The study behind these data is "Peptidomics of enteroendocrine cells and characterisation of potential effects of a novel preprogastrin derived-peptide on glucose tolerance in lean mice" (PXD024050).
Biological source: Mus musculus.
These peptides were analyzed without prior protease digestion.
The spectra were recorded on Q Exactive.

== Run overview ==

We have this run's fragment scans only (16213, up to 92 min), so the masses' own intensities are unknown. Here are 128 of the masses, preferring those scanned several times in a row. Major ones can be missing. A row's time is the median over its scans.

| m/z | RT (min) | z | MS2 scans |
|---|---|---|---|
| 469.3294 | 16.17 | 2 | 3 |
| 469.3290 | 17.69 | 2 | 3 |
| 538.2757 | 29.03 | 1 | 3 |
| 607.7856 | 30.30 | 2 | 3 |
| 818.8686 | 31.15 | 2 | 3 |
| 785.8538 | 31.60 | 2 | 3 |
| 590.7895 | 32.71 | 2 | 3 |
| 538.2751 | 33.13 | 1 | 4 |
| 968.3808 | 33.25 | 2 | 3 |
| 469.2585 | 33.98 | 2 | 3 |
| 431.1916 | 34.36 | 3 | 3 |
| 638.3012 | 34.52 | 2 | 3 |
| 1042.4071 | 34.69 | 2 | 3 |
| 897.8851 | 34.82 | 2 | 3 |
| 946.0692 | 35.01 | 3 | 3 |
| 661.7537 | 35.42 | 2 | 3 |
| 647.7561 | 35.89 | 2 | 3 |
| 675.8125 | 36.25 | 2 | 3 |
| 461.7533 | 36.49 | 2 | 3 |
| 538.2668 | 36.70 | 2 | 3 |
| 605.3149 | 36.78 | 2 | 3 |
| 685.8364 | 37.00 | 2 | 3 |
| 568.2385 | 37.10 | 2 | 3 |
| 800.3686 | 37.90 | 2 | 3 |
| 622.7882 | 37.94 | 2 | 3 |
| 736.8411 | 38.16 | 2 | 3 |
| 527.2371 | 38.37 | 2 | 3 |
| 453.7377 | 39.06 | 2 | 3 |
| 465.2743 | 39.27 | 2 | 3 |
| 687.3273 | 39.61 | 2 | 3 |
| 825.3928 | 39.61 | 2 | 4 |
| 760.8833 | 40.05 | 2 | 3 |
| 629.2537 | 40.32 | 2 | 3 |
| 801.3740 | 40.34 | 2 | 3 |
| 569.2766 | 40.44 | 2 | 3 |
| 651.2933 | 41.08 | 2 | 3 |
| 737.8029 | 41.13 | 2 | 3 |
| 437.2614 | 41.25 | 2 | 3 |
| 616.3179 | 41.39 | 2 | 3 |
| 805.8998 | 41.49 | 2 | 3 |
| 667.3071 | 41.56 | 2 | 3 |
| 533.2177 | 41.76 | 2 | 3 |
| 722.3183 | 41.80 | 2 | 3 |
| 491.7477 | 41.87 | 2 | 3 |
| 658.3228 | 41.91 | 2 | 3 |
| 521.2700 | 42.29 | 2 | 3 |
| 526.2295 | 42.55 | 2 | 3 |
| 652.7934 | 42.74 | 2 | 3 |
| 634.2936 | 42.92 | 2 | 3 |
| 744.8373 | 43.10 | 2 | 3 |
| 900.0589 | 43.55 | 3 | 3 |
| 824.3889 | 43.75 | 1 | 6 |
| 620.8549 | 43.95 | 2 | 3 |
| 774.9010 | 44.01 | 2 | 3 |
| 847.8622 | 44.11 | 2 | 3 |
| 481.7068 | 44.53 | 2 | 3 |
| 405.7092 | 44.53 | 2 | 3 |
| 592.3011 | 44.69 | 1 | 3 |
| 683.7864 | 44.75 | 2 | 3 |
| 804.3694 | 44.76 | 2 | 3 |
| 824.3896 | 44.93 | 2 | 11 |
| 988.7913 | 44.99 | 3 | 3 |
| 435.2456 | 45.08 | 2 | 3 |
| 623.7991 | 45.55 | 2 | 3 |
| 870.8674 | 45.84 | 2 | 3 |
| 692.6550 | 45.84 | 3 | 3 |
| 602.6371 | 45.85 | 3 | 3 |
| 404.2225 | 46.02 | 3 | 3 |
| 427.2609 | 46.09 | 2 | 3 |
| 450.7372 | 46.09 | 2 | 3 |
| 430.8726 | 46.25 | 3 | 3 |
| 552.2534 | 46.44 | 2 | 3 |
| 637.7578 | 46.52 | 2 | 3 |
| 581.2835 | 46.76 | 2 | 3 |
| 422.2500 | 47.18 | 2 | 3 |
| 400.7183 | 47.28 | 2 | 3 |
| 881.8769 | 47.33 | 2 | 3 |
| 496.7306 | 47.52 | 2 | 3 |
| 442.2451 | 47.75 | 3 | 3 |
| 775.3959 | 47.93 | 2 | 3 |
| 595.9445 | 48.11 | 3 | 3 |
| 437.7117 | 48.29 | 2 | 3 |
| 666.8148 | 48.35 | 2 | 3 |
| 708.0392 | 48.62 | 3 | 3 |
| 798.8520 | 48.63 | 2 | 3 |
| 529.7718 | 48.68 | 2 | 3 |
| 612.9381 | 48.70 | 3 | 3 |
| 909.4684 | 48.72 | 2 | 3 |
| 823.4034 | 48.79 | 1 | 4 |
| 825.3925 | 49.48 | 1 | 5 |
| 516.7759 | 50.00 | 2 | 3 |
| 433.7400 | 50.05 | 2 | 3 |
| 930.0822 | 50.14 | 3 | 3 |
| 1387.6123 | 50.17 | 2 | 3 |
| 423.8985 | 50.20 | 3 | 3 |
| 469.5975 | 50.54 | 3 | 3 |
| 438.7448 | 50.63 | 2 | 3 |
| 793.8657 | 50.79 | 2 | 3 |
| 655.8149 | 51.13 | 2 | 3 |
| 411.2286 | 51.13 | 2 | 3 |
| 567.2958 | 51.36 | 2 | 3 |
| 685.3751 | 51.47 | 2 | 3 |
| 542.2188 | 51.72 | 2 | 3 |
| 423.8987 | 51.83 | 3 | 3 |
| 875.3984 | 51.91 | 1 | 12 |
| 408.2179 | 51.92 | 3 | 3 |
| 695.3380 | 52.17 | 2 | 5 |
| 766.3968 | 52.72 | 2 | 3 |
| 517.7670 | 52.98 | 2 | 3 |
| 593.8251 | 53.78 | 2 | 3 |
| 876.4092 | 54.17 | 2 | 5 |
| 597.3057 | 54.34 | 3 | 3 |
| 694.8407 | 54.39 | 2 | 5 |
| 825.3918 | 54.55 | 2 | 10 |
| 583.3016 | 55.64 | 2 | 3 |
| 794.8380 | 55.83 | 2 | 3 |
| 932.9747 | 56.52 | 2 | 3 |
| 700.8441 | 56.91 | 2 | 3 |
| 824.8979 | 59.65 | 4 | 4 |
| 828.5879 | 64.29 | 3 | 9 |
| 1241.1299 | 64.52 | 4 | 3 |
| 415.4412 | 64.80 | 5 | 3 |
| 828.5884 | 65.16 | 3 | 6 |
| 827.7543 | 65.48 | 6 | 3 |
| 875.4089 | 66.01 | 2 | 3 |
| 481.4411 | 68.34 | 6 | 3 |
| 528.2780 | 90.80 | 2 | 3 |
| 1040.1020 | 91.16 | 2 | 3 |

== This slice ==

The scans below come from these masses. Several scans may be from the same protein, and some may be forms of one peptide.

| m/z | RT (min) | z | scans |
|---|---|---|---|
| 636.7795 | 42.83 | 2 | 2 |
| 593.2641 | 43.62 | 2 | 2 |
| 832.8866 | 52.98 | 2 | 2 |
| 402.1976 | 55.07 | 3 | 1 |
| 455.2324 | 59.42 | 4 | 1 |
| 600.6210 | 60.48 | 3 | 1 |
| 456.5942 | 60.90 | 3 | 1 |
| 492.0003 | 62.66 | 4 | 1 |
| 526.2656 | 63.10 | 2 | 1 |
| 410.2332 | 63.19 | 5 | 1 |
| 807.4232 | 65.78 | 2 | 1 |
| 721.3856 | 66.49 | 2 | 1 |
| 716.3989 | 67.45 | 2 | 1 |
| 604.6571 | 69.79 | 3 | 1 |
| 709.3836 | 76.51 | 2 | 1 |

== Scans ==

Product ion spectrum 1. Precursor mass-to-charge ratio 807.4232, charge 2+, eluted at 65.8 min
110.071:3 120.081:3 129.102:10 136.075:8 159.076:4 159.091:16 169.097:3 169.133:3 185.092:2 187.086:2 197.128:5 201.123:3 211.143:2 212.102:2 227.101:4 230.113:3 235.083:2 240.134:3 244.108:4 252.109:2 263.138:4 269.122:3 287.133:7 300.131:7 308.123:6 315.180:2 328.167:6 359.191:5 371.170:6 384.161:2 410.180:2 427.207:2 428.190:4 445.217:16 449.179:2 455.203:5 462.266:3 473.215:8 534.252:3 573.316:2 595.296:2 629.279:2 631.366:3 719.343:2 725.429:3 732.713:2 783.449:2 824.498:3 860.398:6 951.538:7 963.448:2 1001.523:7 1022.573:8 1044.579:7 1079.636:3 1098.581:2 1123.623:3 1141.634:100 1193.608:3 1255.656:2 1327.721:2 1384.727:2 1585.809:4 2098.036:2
Sequences that fit: {"SAAGWPGYVRPLPAAT": "99%"}
From: Heat shock protein beta-1 (Hspb1, P14602)
Fragment assignments: 136.08 Imm-Y; 159.08 b2; 159.09 Imm-W; 169.10 internal PA; 211.14 internal PL; 212.10 b3-H2O; 230.11 b3; 240.13 internal PAA; 244.11 internal GW; 263.14 internal YV; 269.12 b4-H2O; 287.13 b4; 359.19 y4; 445.22 a5; 455.20 b5-H2O; 473.22 b5; 573.32 internal PGYVR; 725.43 y7; 824.50 y8; 1044.58 y10; 1123.62 y11-H2O; 1141.63 y11; 1255.66 b12; 1327.72 y12; 1384.73 y13

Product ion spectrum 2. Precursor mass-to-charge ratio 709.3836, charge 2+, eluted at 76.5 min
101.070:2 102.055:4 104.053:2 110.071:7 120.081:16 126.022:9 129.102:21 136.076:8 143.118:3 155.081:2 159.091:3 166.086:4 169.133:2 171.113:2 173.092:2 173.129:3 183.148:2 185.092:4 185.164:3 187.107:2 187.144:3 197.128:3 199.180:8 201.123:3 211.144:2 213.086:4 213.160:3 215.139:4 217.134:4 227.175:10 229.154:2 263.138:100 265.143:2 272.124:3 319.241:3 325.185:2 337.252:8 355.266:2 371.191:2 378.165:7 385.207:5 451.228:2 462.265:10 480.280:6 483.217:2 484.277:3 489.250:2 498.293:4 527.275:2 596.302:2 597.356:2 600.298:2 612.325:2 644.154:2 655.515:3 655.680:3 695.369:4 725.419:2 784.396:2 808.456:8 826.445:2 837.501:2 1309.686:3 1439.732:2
Sequences that fit: {"ILVGDVGATITDPF": "99%"}
From: Destrin (Dstn, Q9R0P5)
Fragment assignments: 120.08 Imm-F; 155.08 internal AT-H2O; 166.09 y1; 173.09 internal AT; 185.09 internal DP-CO; 185.16 internal LV-CO; 187.14 internal TI-CO; 197.13 internal TI-H2O; 199.18 a2; 213.09 internal DP; 213.16 internal LV; 215.14 internal TI; 227.18 b2; 263.14 y2; 272.12 internal VGD; 371.19 internal VGDV; 378.17 y3; 385.21 internal LVGD; 480.28 b5-H2O; 498.29 b5; 597.36 b6; 725.42 b8; 808.46 b9-H2O

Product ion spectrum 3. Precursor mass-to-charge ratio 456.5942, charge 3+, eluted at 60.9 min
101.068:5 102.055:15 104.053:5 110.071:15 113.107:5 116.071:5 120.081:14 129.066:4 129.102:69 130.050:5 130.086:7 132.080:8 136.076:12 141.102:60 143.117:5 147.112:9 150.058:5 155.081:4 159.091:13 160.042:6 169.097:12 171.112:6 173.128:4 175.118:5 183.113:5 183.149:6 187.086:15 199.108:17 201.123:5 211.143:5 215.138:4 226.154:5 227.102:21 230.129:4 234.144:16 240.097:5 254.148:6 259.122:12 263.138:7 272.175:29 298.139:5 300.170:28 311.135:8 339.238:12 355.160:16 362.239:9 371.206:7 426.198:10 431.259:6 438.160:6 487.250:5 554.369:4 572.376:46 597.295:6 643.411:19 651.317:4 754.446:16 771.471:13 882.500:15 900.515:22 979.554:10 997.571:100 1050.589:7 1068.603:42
Sequences that fit: {"LWAPEQAPLKSK": "99%"}
From: Destrin (Dstn, Q9R0P5)
Fragment assignments: 102.06 Imm-E; 129.10 y1-H2O; 130.09 y1-NH3; 141.10 internal AP-CO; 147.11 y1; 159.09 Imm-W; 169.10 internal AP; 183.15 internal PL-CO; 199.11 internal PE-CO; 211.14 internal PL; 227.10 internal PE; 234.14 y2; 272.18 a2; 298.14 internal APE; 300.17 b2; 339.24 internal PLK; 355.16 internal PEQ; 362.24 y3; 371.21 b3; 426.20 internal APEQ; 554.37 y5-H2O; 572.38 y5; 643.41 y6; 754.45 y7-NH3; 771.47 y7; 882.50 y8-H2O; 900.52 y8; 979.55 y9-H2O; 997.57 y9; 1050.59 y10-H2O; 1068.60 y10

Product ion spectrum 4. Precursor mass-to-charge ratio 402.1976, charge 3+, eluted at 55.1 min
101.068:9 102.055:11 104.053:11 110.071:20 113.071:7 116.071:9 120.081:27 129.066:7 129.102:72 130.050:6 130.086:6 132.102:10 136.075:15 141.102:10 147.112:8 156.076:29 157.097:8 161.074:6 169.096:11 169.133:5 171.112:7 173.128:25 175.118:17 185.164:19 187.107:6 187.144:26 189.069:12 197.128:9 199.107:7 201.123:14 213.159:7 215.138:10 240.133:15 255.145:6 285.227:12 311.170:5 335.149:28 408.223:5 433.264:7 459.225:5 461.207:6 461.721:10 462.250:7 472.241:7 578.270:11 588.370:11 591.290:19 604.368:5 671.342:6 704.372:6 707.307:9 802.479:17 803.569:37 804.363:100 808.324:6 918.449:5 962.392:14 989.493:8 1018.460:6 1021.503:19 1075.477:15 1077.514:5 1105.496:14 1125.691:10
Sequences that fit: {"VGMLPEKDC[Carbamidomethyl]R": "99%"}
From: Destrin (Dstn, Q9R0P5)
Fragment assignments: 102.06 Imm-E; 104.05 Imm-M; 129.10 a2; 157.10 b2; 175.12 y1; 335.15 y2; 459.23 y7^2; 578.27 y4; 707.31 y5; 804.36 y6; 1105.50 y9
Probably co-isolated: APAAPAPAEKTPVKKK (4+, m/z 401.74): 147.11 y1; 169.10 b2; 240.13 b3; 311.17 b4; 408.22 b5; 1125.69 y10

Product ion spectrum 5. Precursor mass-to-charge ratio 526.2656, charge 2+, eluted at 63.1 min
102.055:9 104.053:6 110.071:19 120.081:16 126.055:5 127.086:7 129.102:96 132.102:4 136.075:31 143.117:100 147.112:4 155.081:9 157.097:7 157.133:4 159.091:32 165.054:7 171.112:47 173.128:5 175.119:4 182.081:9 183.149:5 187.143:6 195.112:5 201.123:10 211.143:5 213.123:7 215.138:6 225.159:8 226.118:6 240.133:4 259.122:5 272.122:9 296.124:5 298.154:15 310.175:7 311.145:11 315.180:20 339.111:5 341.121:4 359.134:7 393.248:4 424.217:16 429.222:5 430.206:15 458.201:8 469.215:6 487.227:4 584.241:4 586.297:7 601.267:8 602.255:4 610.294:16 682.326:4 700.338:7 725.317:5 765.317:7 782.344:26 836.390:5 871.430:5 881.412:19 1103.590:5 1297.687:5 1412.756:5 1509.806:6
Sequences that fit: {"GIVGDWKNY": "99%"}
From: Sulfotransferase 1B1 (Sult1b1, Q9QWG7)
Fragment assignments: 129.10 internal VG-CO; 136.08 Imm-Y; 143.12 a2; 157.10 internal VG; 159.09 Imm-W; 171.11 b2; 182.08 y1; 272.12 internal VGD; 296.12 y2; 315.18 internal WK; 359.13 internal GDW; 424.22 y3; 429.22 internal WKN; 430.21 internal DWK; 458.20 internal VGDW; 487.23 internal GDWK; 610.29 y4; 725.32 y5; 765.32 y6-NH3; 782.34 y6; 881.41 y7

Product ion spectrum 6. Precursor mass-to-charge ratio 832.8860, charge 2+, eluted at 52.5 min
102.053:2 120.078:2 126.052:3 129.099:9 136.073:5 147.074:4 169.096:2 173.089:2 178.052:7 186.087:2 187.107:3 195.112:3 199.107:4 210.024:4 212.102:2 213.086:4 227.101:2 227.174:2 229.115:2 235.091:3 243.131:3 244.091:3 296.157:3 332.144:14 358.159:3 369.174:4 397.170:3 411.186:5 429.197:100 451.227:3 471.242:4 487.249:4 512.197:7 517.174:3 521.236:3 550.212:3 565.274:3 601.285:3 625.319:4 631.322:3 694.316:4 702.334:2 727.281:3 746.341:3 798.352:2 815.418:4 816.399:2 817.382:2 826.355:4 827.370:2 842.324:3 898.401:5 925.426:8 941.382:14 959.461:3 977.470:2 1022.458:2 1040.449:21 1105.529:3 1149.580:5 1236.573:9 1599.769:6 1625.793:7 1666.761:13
Sequences that fit: {"DPPSDDSQVVPVPPTD": "99%"}
From: Bile salt-activated lipase (Cel, Q64285)
Fragment assignments: 195.11 internal PP; 199.11 internal PT; 213.09 b2; 235.09 y2; 296.16 internal PPT; 332.14 y3; 369.17 a4; 397.17 b4; 411.19 y4-H2O; 429.20 y4; 512.20 b5; 625.32 y6; 941.38 b9; 1040.45 b10; 1236.57 b12

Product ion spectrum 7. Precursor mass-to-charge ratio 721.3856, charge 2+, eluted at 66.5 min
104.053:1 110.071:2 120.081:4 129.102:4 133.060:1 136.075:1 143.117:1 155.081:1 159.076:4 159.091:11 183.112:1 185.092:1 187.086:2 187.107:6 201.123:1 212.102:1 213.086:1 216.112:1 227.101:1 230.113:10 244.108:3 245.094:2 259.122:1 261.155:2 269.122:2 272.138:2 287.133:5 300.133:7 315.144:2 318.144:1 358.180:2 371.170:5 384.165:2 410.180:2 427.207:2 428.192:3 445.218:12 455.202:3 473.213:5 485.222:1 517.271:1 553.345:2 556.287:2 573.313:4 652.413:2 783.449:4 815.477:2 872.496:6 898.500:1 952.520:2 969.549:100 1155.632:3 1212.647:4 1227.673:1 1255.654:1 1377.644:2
Relative to scan 1, this peptide measures about 172.08 Da lighter. The peaks in common include scan 1's b2, b3, b4, b5 and b12. Moved by the same mass: scan 1's y7 to 553.35 (y5 here), y8 to 652.41 (y6 here), y10 to 872.50 (y8 here), y11 to 969.55 (y9 here), y12 to 1155.63 (y10 here).
Sequences that fit: {"SAAGWPGYVRPLPA": "99%"}
From: Heat shock protein beta-1 (Hspb1, P14602)
Fragment assignments: 136.08 Imm-Y; 155.08 internal PG; 159.08 b2; 159.09 Imm-W; 187.11 y2; 212.10 b3-H2O; 216.11 internal GW-CO; 230.11 b3; 244.11 internal GW; 269.12 b4-H2O; 287.13 b4; 315.14 internal AGW; 318.14 internal PGY; 445.22 a5; 455.20 b5-H2O; 473.21 b5; 553.35 y5; 573.31 internal PGYVR; 652.41 y6; 815.48 y7; 872.50 y8; 952.52 y9-NH3; 969.55 y9; 1155.63 y10; 1212.65 y11; 1255.65 b12

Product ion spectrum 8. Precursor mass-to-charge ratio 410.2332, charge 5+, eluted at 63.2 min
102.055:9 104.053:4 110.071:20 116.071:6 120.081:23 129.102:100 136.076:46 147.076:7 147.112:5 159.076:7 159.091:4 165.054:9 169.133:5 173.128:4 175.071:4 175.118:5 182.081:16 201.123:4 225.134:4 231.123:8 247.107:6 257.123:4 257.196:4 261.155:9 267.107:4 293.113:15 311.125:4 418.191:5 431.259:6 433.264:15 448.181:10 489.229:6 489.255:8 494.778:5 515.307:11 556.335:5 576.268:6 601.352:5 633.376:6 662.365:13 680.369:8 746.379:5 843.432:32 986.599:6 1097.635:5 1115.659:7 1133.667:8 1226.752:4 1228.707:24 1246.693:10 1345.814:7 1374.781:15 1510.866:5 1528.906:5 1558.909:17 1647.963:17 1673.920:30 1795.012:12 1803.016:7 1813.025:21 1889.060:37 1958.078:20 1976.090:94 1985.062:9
Sequences that fit: {"ASSKDAIKKKFPGIKHEY": "99%"}
From: Destrin (Dstn, Q9R0P5)
Fragment assignments: 102.06 Imm-E; 110.07 Imm-H; 120.08 Imm-F; 136.08 Imm-Y; 147.08 internal SS-CO; 159.08 b2; 175.07 internal SS; 182.08 y1; 257.20 internal KK; 267.11 internal HE; 293.11 y2-H2O; 311.13 y2; 418.19 internal SSKD; 448.18 y3; 489.23 b5; 601.35 y15^3; 662.37 internal PGIKHE; 746.38 y6; 843.43 y7; 1246.69 y10; 1374.78 y11; 1558.91 y13; 1673.92 y14; 1889.06 y16; 1958.08 y17-H2O; 1976.09 y17

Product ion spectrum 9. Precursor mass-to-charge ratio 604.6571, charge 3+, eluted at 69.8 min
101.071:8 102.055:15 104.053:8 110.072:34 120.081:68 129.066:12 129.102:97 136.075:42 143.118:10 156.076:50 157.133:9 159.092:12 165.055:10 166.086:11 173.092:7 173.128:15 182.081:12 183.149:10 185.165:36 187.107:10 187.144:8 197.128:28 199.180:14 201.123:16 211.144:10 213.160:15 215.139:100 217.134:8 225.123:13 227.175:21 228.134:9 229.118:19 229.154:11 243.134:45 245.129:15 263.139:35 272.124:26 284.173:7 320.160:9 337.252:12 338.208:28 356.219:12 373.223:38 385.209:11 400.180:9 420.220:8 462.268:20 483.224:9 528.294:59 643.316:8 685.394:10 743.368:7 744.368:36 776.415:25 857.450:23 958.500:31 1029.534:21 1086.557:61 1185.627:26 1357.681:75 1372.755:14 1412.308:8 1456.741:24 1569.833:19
Sequences that fit: {"EILVGDVGATITDPFKH": "99%"}
From: Destrin (Dstn, Q9R0P5)
Fragment assignments: 101.07 internal GA-CO; 102.06 a1; 110.07 Imm-H; 120.08 Imm-F; 129.07 internal GA; 156.08 y1; 173.09 internal AT; 185.17 internal LV-CO; 199.18 internal IL-CO; 213.16 internal LV; 215.14 a2; 217.13 internal PF-CO; 225.12 b2-H2O; 227.18 internal IL; 228.13 internal VGA; 243.13 b2; 245.13 internal PF; 272.12 internal VGD; 284.17 y2; 338.21 b3-H2O; 356.22 b3; 373.22 internal PFK; 385.21 internal LVGD; 420.22 y7-H2O^2; 528.29 y4; 643.32 y5; 744.37 y6; 776.42 y15-H2O^2; 857.45 y7; 958.50 y8; 1029.53 y9; 1086.56 y10; 1185.63 y11; 1357.68 y13; 1456.74 y14; 1569.83 y15

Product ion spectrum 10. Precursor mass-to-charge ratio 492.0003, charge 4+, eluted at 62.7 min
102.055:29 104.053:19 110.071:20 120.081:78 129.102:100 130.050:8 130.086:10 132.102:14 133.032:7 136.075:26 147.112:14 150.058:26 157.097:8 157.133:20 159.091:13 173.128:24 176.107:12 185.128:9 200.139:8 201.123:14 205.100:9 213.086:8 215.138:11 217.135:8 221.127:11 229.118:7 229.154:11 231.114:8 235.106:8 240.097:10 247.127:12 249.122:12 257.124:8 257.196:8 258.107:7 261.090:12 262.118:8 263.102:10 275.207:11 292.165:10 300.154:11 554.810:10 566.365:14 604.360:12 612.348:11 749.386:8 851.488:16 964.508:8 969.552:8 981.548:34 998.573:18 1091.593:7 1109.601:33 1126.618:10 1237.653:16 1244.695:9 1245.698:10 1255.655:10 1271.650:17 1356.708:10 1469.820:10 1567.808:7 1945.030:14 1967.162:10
Sequences that fit: {"FTMTQTEQFDAVYKKK": "99%"}
From: Sulfotransferase 1B1 (Sult1b1, Q9QWG7)
Fragment assignments: 102.06 Imm-E; 104.05 Imm-M; 120.08 Imm-F; 129.10 y1-H2O; 130.09 y1-NH3; 136.08 Imm-Y; 147.11 y1; 221.13 a2; 231.11 b2-H2O; 249.12 b2; 257.20 y2-H2O; 275.21 y2; 554.81 y9-H2O^2; 566.37 y4; 851.49 y7; 981.55 y8-NH3; 998.57 y8; 1109.60 y9-NH3; 1126.62 y9; 1237.65 y10-H2O; 1255.66 y10; 1356.71 y11; 1567.81 y13-H2O

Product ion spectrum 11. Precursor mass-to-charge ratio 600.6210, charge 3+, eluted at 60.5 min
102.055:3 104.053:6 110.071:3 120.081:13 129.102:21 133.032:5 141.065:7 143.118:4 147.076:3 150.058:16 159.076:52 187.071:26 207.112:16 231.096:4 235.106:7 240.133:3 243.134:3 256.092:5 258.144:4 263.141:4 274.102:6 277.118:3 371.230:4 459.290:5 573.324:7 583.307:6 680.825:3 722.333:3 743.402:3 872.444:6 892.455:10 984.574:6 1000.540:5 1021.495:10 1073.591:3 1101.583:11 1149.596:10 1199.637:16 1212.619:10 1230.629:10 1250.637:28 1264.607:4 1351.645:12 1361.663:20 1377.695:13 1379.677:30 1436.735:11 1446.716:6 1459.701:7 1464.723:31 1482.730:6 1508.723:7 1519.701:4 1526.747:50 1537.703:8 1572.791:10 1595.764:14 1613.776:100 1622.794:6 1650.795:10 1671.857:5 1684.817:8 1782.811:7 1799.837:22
Sequences that fit: {"DASFETKESRKEELM": "99%"}
From: Destrin (Dstn, Q9R0P5)
Fragment assignments: 102.06 Imm-E; 104.05 Imm-M; 120.08 Imm-F; 150.06 y1; 159.08 a2; 187.07 b2; 207.11 internal SF-CO; 231.10 internal ET; 235.11 internal SF; 240.13 internal KE-H2O; 243.13 internal EL; 256.09 b3-H2O; 258.14 internal KE; 263.14 y2; 274.10 b3; 277.12 internal FE; 892.46 y7; 1021.50 y8; 1149.60 y9; 1250.64 y10; 1361.66 y11-H2O; 1379.68 y11; 1508.72 y12-H2O; 1519.70 b13-H2O; 1526.75 y12; 1537.70 b13; 1595.76 y13-H2O; 1613.78 y13; 1622.79 a14; 1650.80 b14; 1684.82 y14; 1799.84 precursor

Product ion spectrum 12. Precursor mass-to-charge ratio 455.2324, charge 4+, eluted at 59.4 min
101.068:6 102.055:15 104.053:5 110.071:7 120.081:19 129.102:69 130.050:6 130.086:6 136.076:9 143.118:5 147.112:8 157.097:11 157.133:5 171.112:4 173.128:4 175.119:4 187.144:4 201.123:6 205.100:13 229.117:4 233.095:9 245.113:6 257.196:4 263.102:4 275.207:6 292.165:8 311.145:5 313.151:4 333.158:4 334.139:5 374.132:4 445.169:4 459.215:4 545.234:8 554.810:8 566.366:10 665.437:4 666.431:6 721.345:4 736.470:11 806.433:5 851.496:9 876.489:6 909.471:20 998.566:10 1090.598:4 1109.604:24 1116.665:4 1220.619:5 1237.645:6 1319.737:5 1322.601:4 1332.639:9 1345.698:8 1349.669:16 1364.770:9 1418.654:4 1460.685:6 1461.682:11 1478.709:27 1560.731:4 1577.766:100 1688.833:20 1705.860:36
Relative to scan 10, this peptide measures about 147.07 Da lighter. Shared peaks include that scan's y1, y2, y4, y7 and y8.
Sequences that fit: {"TMTQTEQFDAVYKKK": "99%"}
From: Sulfotransferase 1B1 (Sult1b1, Q9QWG7)
Fragment assignments: 102.06 Imm-E; 104.05 Imm-M; 120.08 Imm-F; 129.10 y1-H2O; 130.09 y1-NH3; 136.08 Imm-Y; 147.11 y1; 205.10 a2; 233.10 b2; 257.20 y2-H2O; 275.21 y2; 334.14 b3; 445.17 b4-NH3; 545.23 b5-H2O; 554.81 y9-H2O^2; 566.37 y4; 665.44 y5; 736.47 y6; 851.50 y7; 998.57 y8; 1109.60 y9-NH3; 1237.65 y10-H2O

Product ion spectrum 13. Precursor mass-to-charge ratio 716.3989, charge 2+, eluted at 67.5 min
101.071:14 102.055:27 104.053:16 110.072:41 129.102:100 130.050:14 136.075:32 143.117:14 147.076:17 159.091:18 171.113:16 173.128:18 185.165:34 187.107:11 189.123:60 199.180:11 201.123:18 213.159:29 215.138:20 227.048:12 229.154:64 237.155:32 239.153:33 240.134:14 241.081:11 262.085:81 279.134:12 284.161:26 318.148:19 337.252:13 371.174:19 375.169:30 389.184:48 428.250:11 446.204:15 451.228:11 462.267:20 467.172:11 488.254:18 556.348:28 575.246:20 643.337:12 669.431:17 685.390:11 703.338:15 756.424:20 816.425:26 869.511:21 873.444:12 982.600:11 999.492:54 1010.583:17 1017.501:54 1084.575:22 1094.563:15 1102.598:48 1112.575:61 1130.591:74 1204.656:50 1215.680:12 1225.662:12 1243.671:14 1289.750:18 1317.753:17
Sequences that fit: {"TC[Carbamidomethyl]IAEKLGGSLIVA": "99%"}
From: Destrin (Dstn, Q9R0P5)
Fragment assignments: 102.06 Imm-E; 171.11 y2-H2O; 189.12 y2; 262.09 b2; 375.17 b3; 428.25 internal EKLG; 446.20 b4; 575.25 b5; 703.34 b6; 816.43 b7; 873.44 b8; 999.49 b10-H2O; 1017.50 b10; 1112.58 b11-H2O; 1130.59 b11; 1215.68 a12; 1225.66 b12-H2O; 1243.67 b12

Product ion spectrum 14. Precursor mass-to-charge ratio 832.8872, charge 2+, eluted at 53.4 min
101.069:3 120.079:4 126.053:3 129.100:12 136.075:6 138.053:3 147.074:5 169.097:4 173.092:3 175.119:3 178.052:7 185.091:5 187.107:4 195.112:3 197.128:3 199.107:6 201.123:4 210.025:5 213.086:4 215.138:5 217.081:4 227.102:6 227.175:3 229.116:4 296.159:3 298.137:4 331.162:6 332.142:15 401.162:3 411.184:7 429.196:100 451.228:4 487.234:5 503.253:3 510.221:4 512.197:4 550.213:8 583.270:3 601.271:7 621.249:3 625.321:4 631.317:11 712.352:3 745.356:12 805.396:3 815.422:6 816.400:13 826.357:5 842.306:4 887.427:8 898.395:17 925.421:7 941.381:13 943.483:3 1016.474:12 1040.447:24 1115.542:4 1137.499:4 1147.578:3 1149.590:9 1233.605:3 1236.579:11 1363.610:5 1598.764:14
Same precursor as scan 6. Recurring here: scan 6's b2, b5, b9, b10, b12, y3, y4 and y6.
Sequences that fit: {"DPPSDDSQVVPVPPTD": "99%"}
From: Bile salt-activated lipase (Cel, Q64285)
Fragment assignments: 101.07 Imm-Q; 185.09 a2; 195.11 internal PP; 197.13 internal VP; 199.11 internal PT; 213.09 b2; 217.08 y2-H2O; 296.16 internal PPT; 332.14 y3; 411.18 y4-H2O; 429.20 y4; 512.20 b5; 625.32 y6; 842.31 b8; 941.38 b9; 1040.45 b10; 1137.50 b11; 1236.58 b12

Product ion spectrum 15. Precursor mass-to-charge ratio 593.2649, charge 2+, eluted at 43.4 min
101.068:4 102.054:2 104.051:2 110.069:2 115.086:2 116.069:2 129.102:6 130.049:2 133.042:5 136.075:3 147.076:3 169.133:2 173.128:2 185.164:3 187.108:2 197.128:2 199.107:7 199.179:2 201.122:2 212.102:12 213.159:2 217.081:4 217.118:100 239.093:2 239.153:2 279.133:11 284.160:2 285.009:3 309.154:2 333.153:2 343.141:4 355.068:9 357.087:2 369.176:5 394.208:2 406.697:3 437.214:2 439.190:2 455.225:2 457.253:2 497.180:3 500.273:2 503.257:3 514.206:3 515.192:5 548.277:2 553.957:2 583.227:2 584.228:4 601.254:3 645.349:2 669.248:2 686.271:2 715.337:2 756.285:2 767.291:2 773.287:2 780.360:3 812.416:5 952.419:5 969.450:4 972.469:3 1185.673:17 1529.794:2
Sequences that fit: {"GDPNMGNSPVPT": "90%"}
From: Bile salt-activated lipase (Cel, Q64285)
Fragment assignments: 102.05 y1-H2O; 104.05 Imm-M; 199.11 y2-H2O; 217.12 y2; 284.16 internal SPV; 343.14 internal PNM; 497.18 b5-H2O; 500.27 y5; 514.21 internal PNMGN; 515.19 b5; 773.29 b8

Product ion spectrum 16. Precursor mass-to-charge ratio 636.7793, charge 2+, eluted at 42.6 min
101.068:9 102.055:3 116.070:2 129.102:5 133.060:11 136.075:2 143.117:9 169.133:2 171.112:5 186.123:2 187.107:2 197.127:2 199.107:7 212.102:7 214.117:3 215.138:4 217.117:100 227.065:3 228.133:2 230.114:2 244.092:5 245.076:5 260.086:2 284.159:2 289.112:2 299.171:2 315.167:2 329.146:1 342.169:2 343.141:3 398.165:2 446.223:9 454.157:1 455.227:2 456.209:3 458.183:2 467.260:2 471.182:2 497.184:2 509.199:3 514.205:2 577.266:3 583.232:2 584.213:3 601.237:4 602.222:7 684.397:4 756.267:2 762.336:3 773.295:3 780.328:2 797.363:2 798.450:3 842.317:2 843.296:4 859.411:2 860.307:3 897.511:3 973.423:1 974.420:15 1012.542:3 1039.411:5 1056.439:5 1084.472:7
Sequences that fit: {"SGDPNMGNSPVPT": "99%"}
From: Bile salt-activated lipase (Cel, Q64285)
Fragment assignments: 102.06 y1-H2O; 169.13 internal PV-CO; 197.13 internal PV; 199.11 y2-H2O; 212.10 internal PN; 217.12 y2; 260.09 b3; 284.16 internal SPV; 343.14 internal PNM; 454.16 b5-NH3; 471.18 b5; 514.21 internal PNMGN; 584.21 b6-H2O; 601.24 internal PNMGNS; 602.22 b6; 756.27 b8-NH3; 843.30 b9-NH3; 1039.41 b11-NH3; 1056.44 b11

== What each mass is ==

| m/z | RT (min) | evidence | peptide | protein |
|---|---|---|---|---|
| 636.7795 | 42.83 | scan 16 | SGDPNMGNSPVPT | Cel |
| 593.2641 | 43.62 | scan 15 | GDPNMGNSPVPT | Cel |
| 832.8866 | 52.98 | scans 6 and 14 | DPPSDDSQVVPVPPTD | Cel |
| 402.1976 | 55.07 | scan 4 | VGMLPEKDC[Carbamidomethyl]R | Dstn |
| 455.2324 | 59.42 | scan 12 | TMTQTEQFDAVYKKK | Sult1b1 |
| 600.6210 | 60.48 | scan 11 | DASFETKESRKEELM | Dstn |
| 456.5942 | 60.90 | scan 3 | LWAPEQAPLKSK | Dstn |
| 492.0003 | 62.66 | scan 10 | FTMTQTEQFDAVYKKK | Sult1b1 |
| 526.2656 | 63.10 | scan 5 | GIVGDWKNY | Sult1b1 |
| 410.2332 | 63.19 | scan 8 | ASSKDAIKKKFPGIKHEY | Dstn |
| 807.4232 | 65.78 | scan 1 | SAAGWPGYVRPLPAAT | Hspb1 |
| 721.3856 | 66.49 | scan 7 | SAAGWPGYVRPLPA | Hspb1 |
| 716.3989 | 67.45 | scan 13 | TC[Carbamidomethyl]IAEKLGGSLIVA | Dstn |
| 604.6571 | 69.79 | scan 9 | EILVGDVGATITDPFKH | Dstn |
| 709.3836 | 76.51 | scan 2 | ILVGDVGATITDPF | Dstn |

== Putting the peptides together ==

- Scans 1 and 7: 2 peptides of Heat shock protein beta-1 (Hspb1, P14602). These scans cover residues 48-63 of its 209 residues.
- Scans 2, 3, 4, 8, 9, 11 and 13: 7 peptides of Destrin (Dstn, Q9R0P5). These scans cover residues 54-70, 72-81, 86-100, 103-114, 118-135 and 146-159 of its 165 residues.
- Scans 5, 10 and 12: 3 peptides of Sulfotransferase 1B1 (Sult1b1, Q9QWG7). These scans cover residues 260-284 of its 299 residues.
- Scans 6, 14, 15 and 16: 3 peptides of Bile salt-activated lipase (Cel, Q64285). These scans cover residues 494-506 and 571-586 of its 599 residues.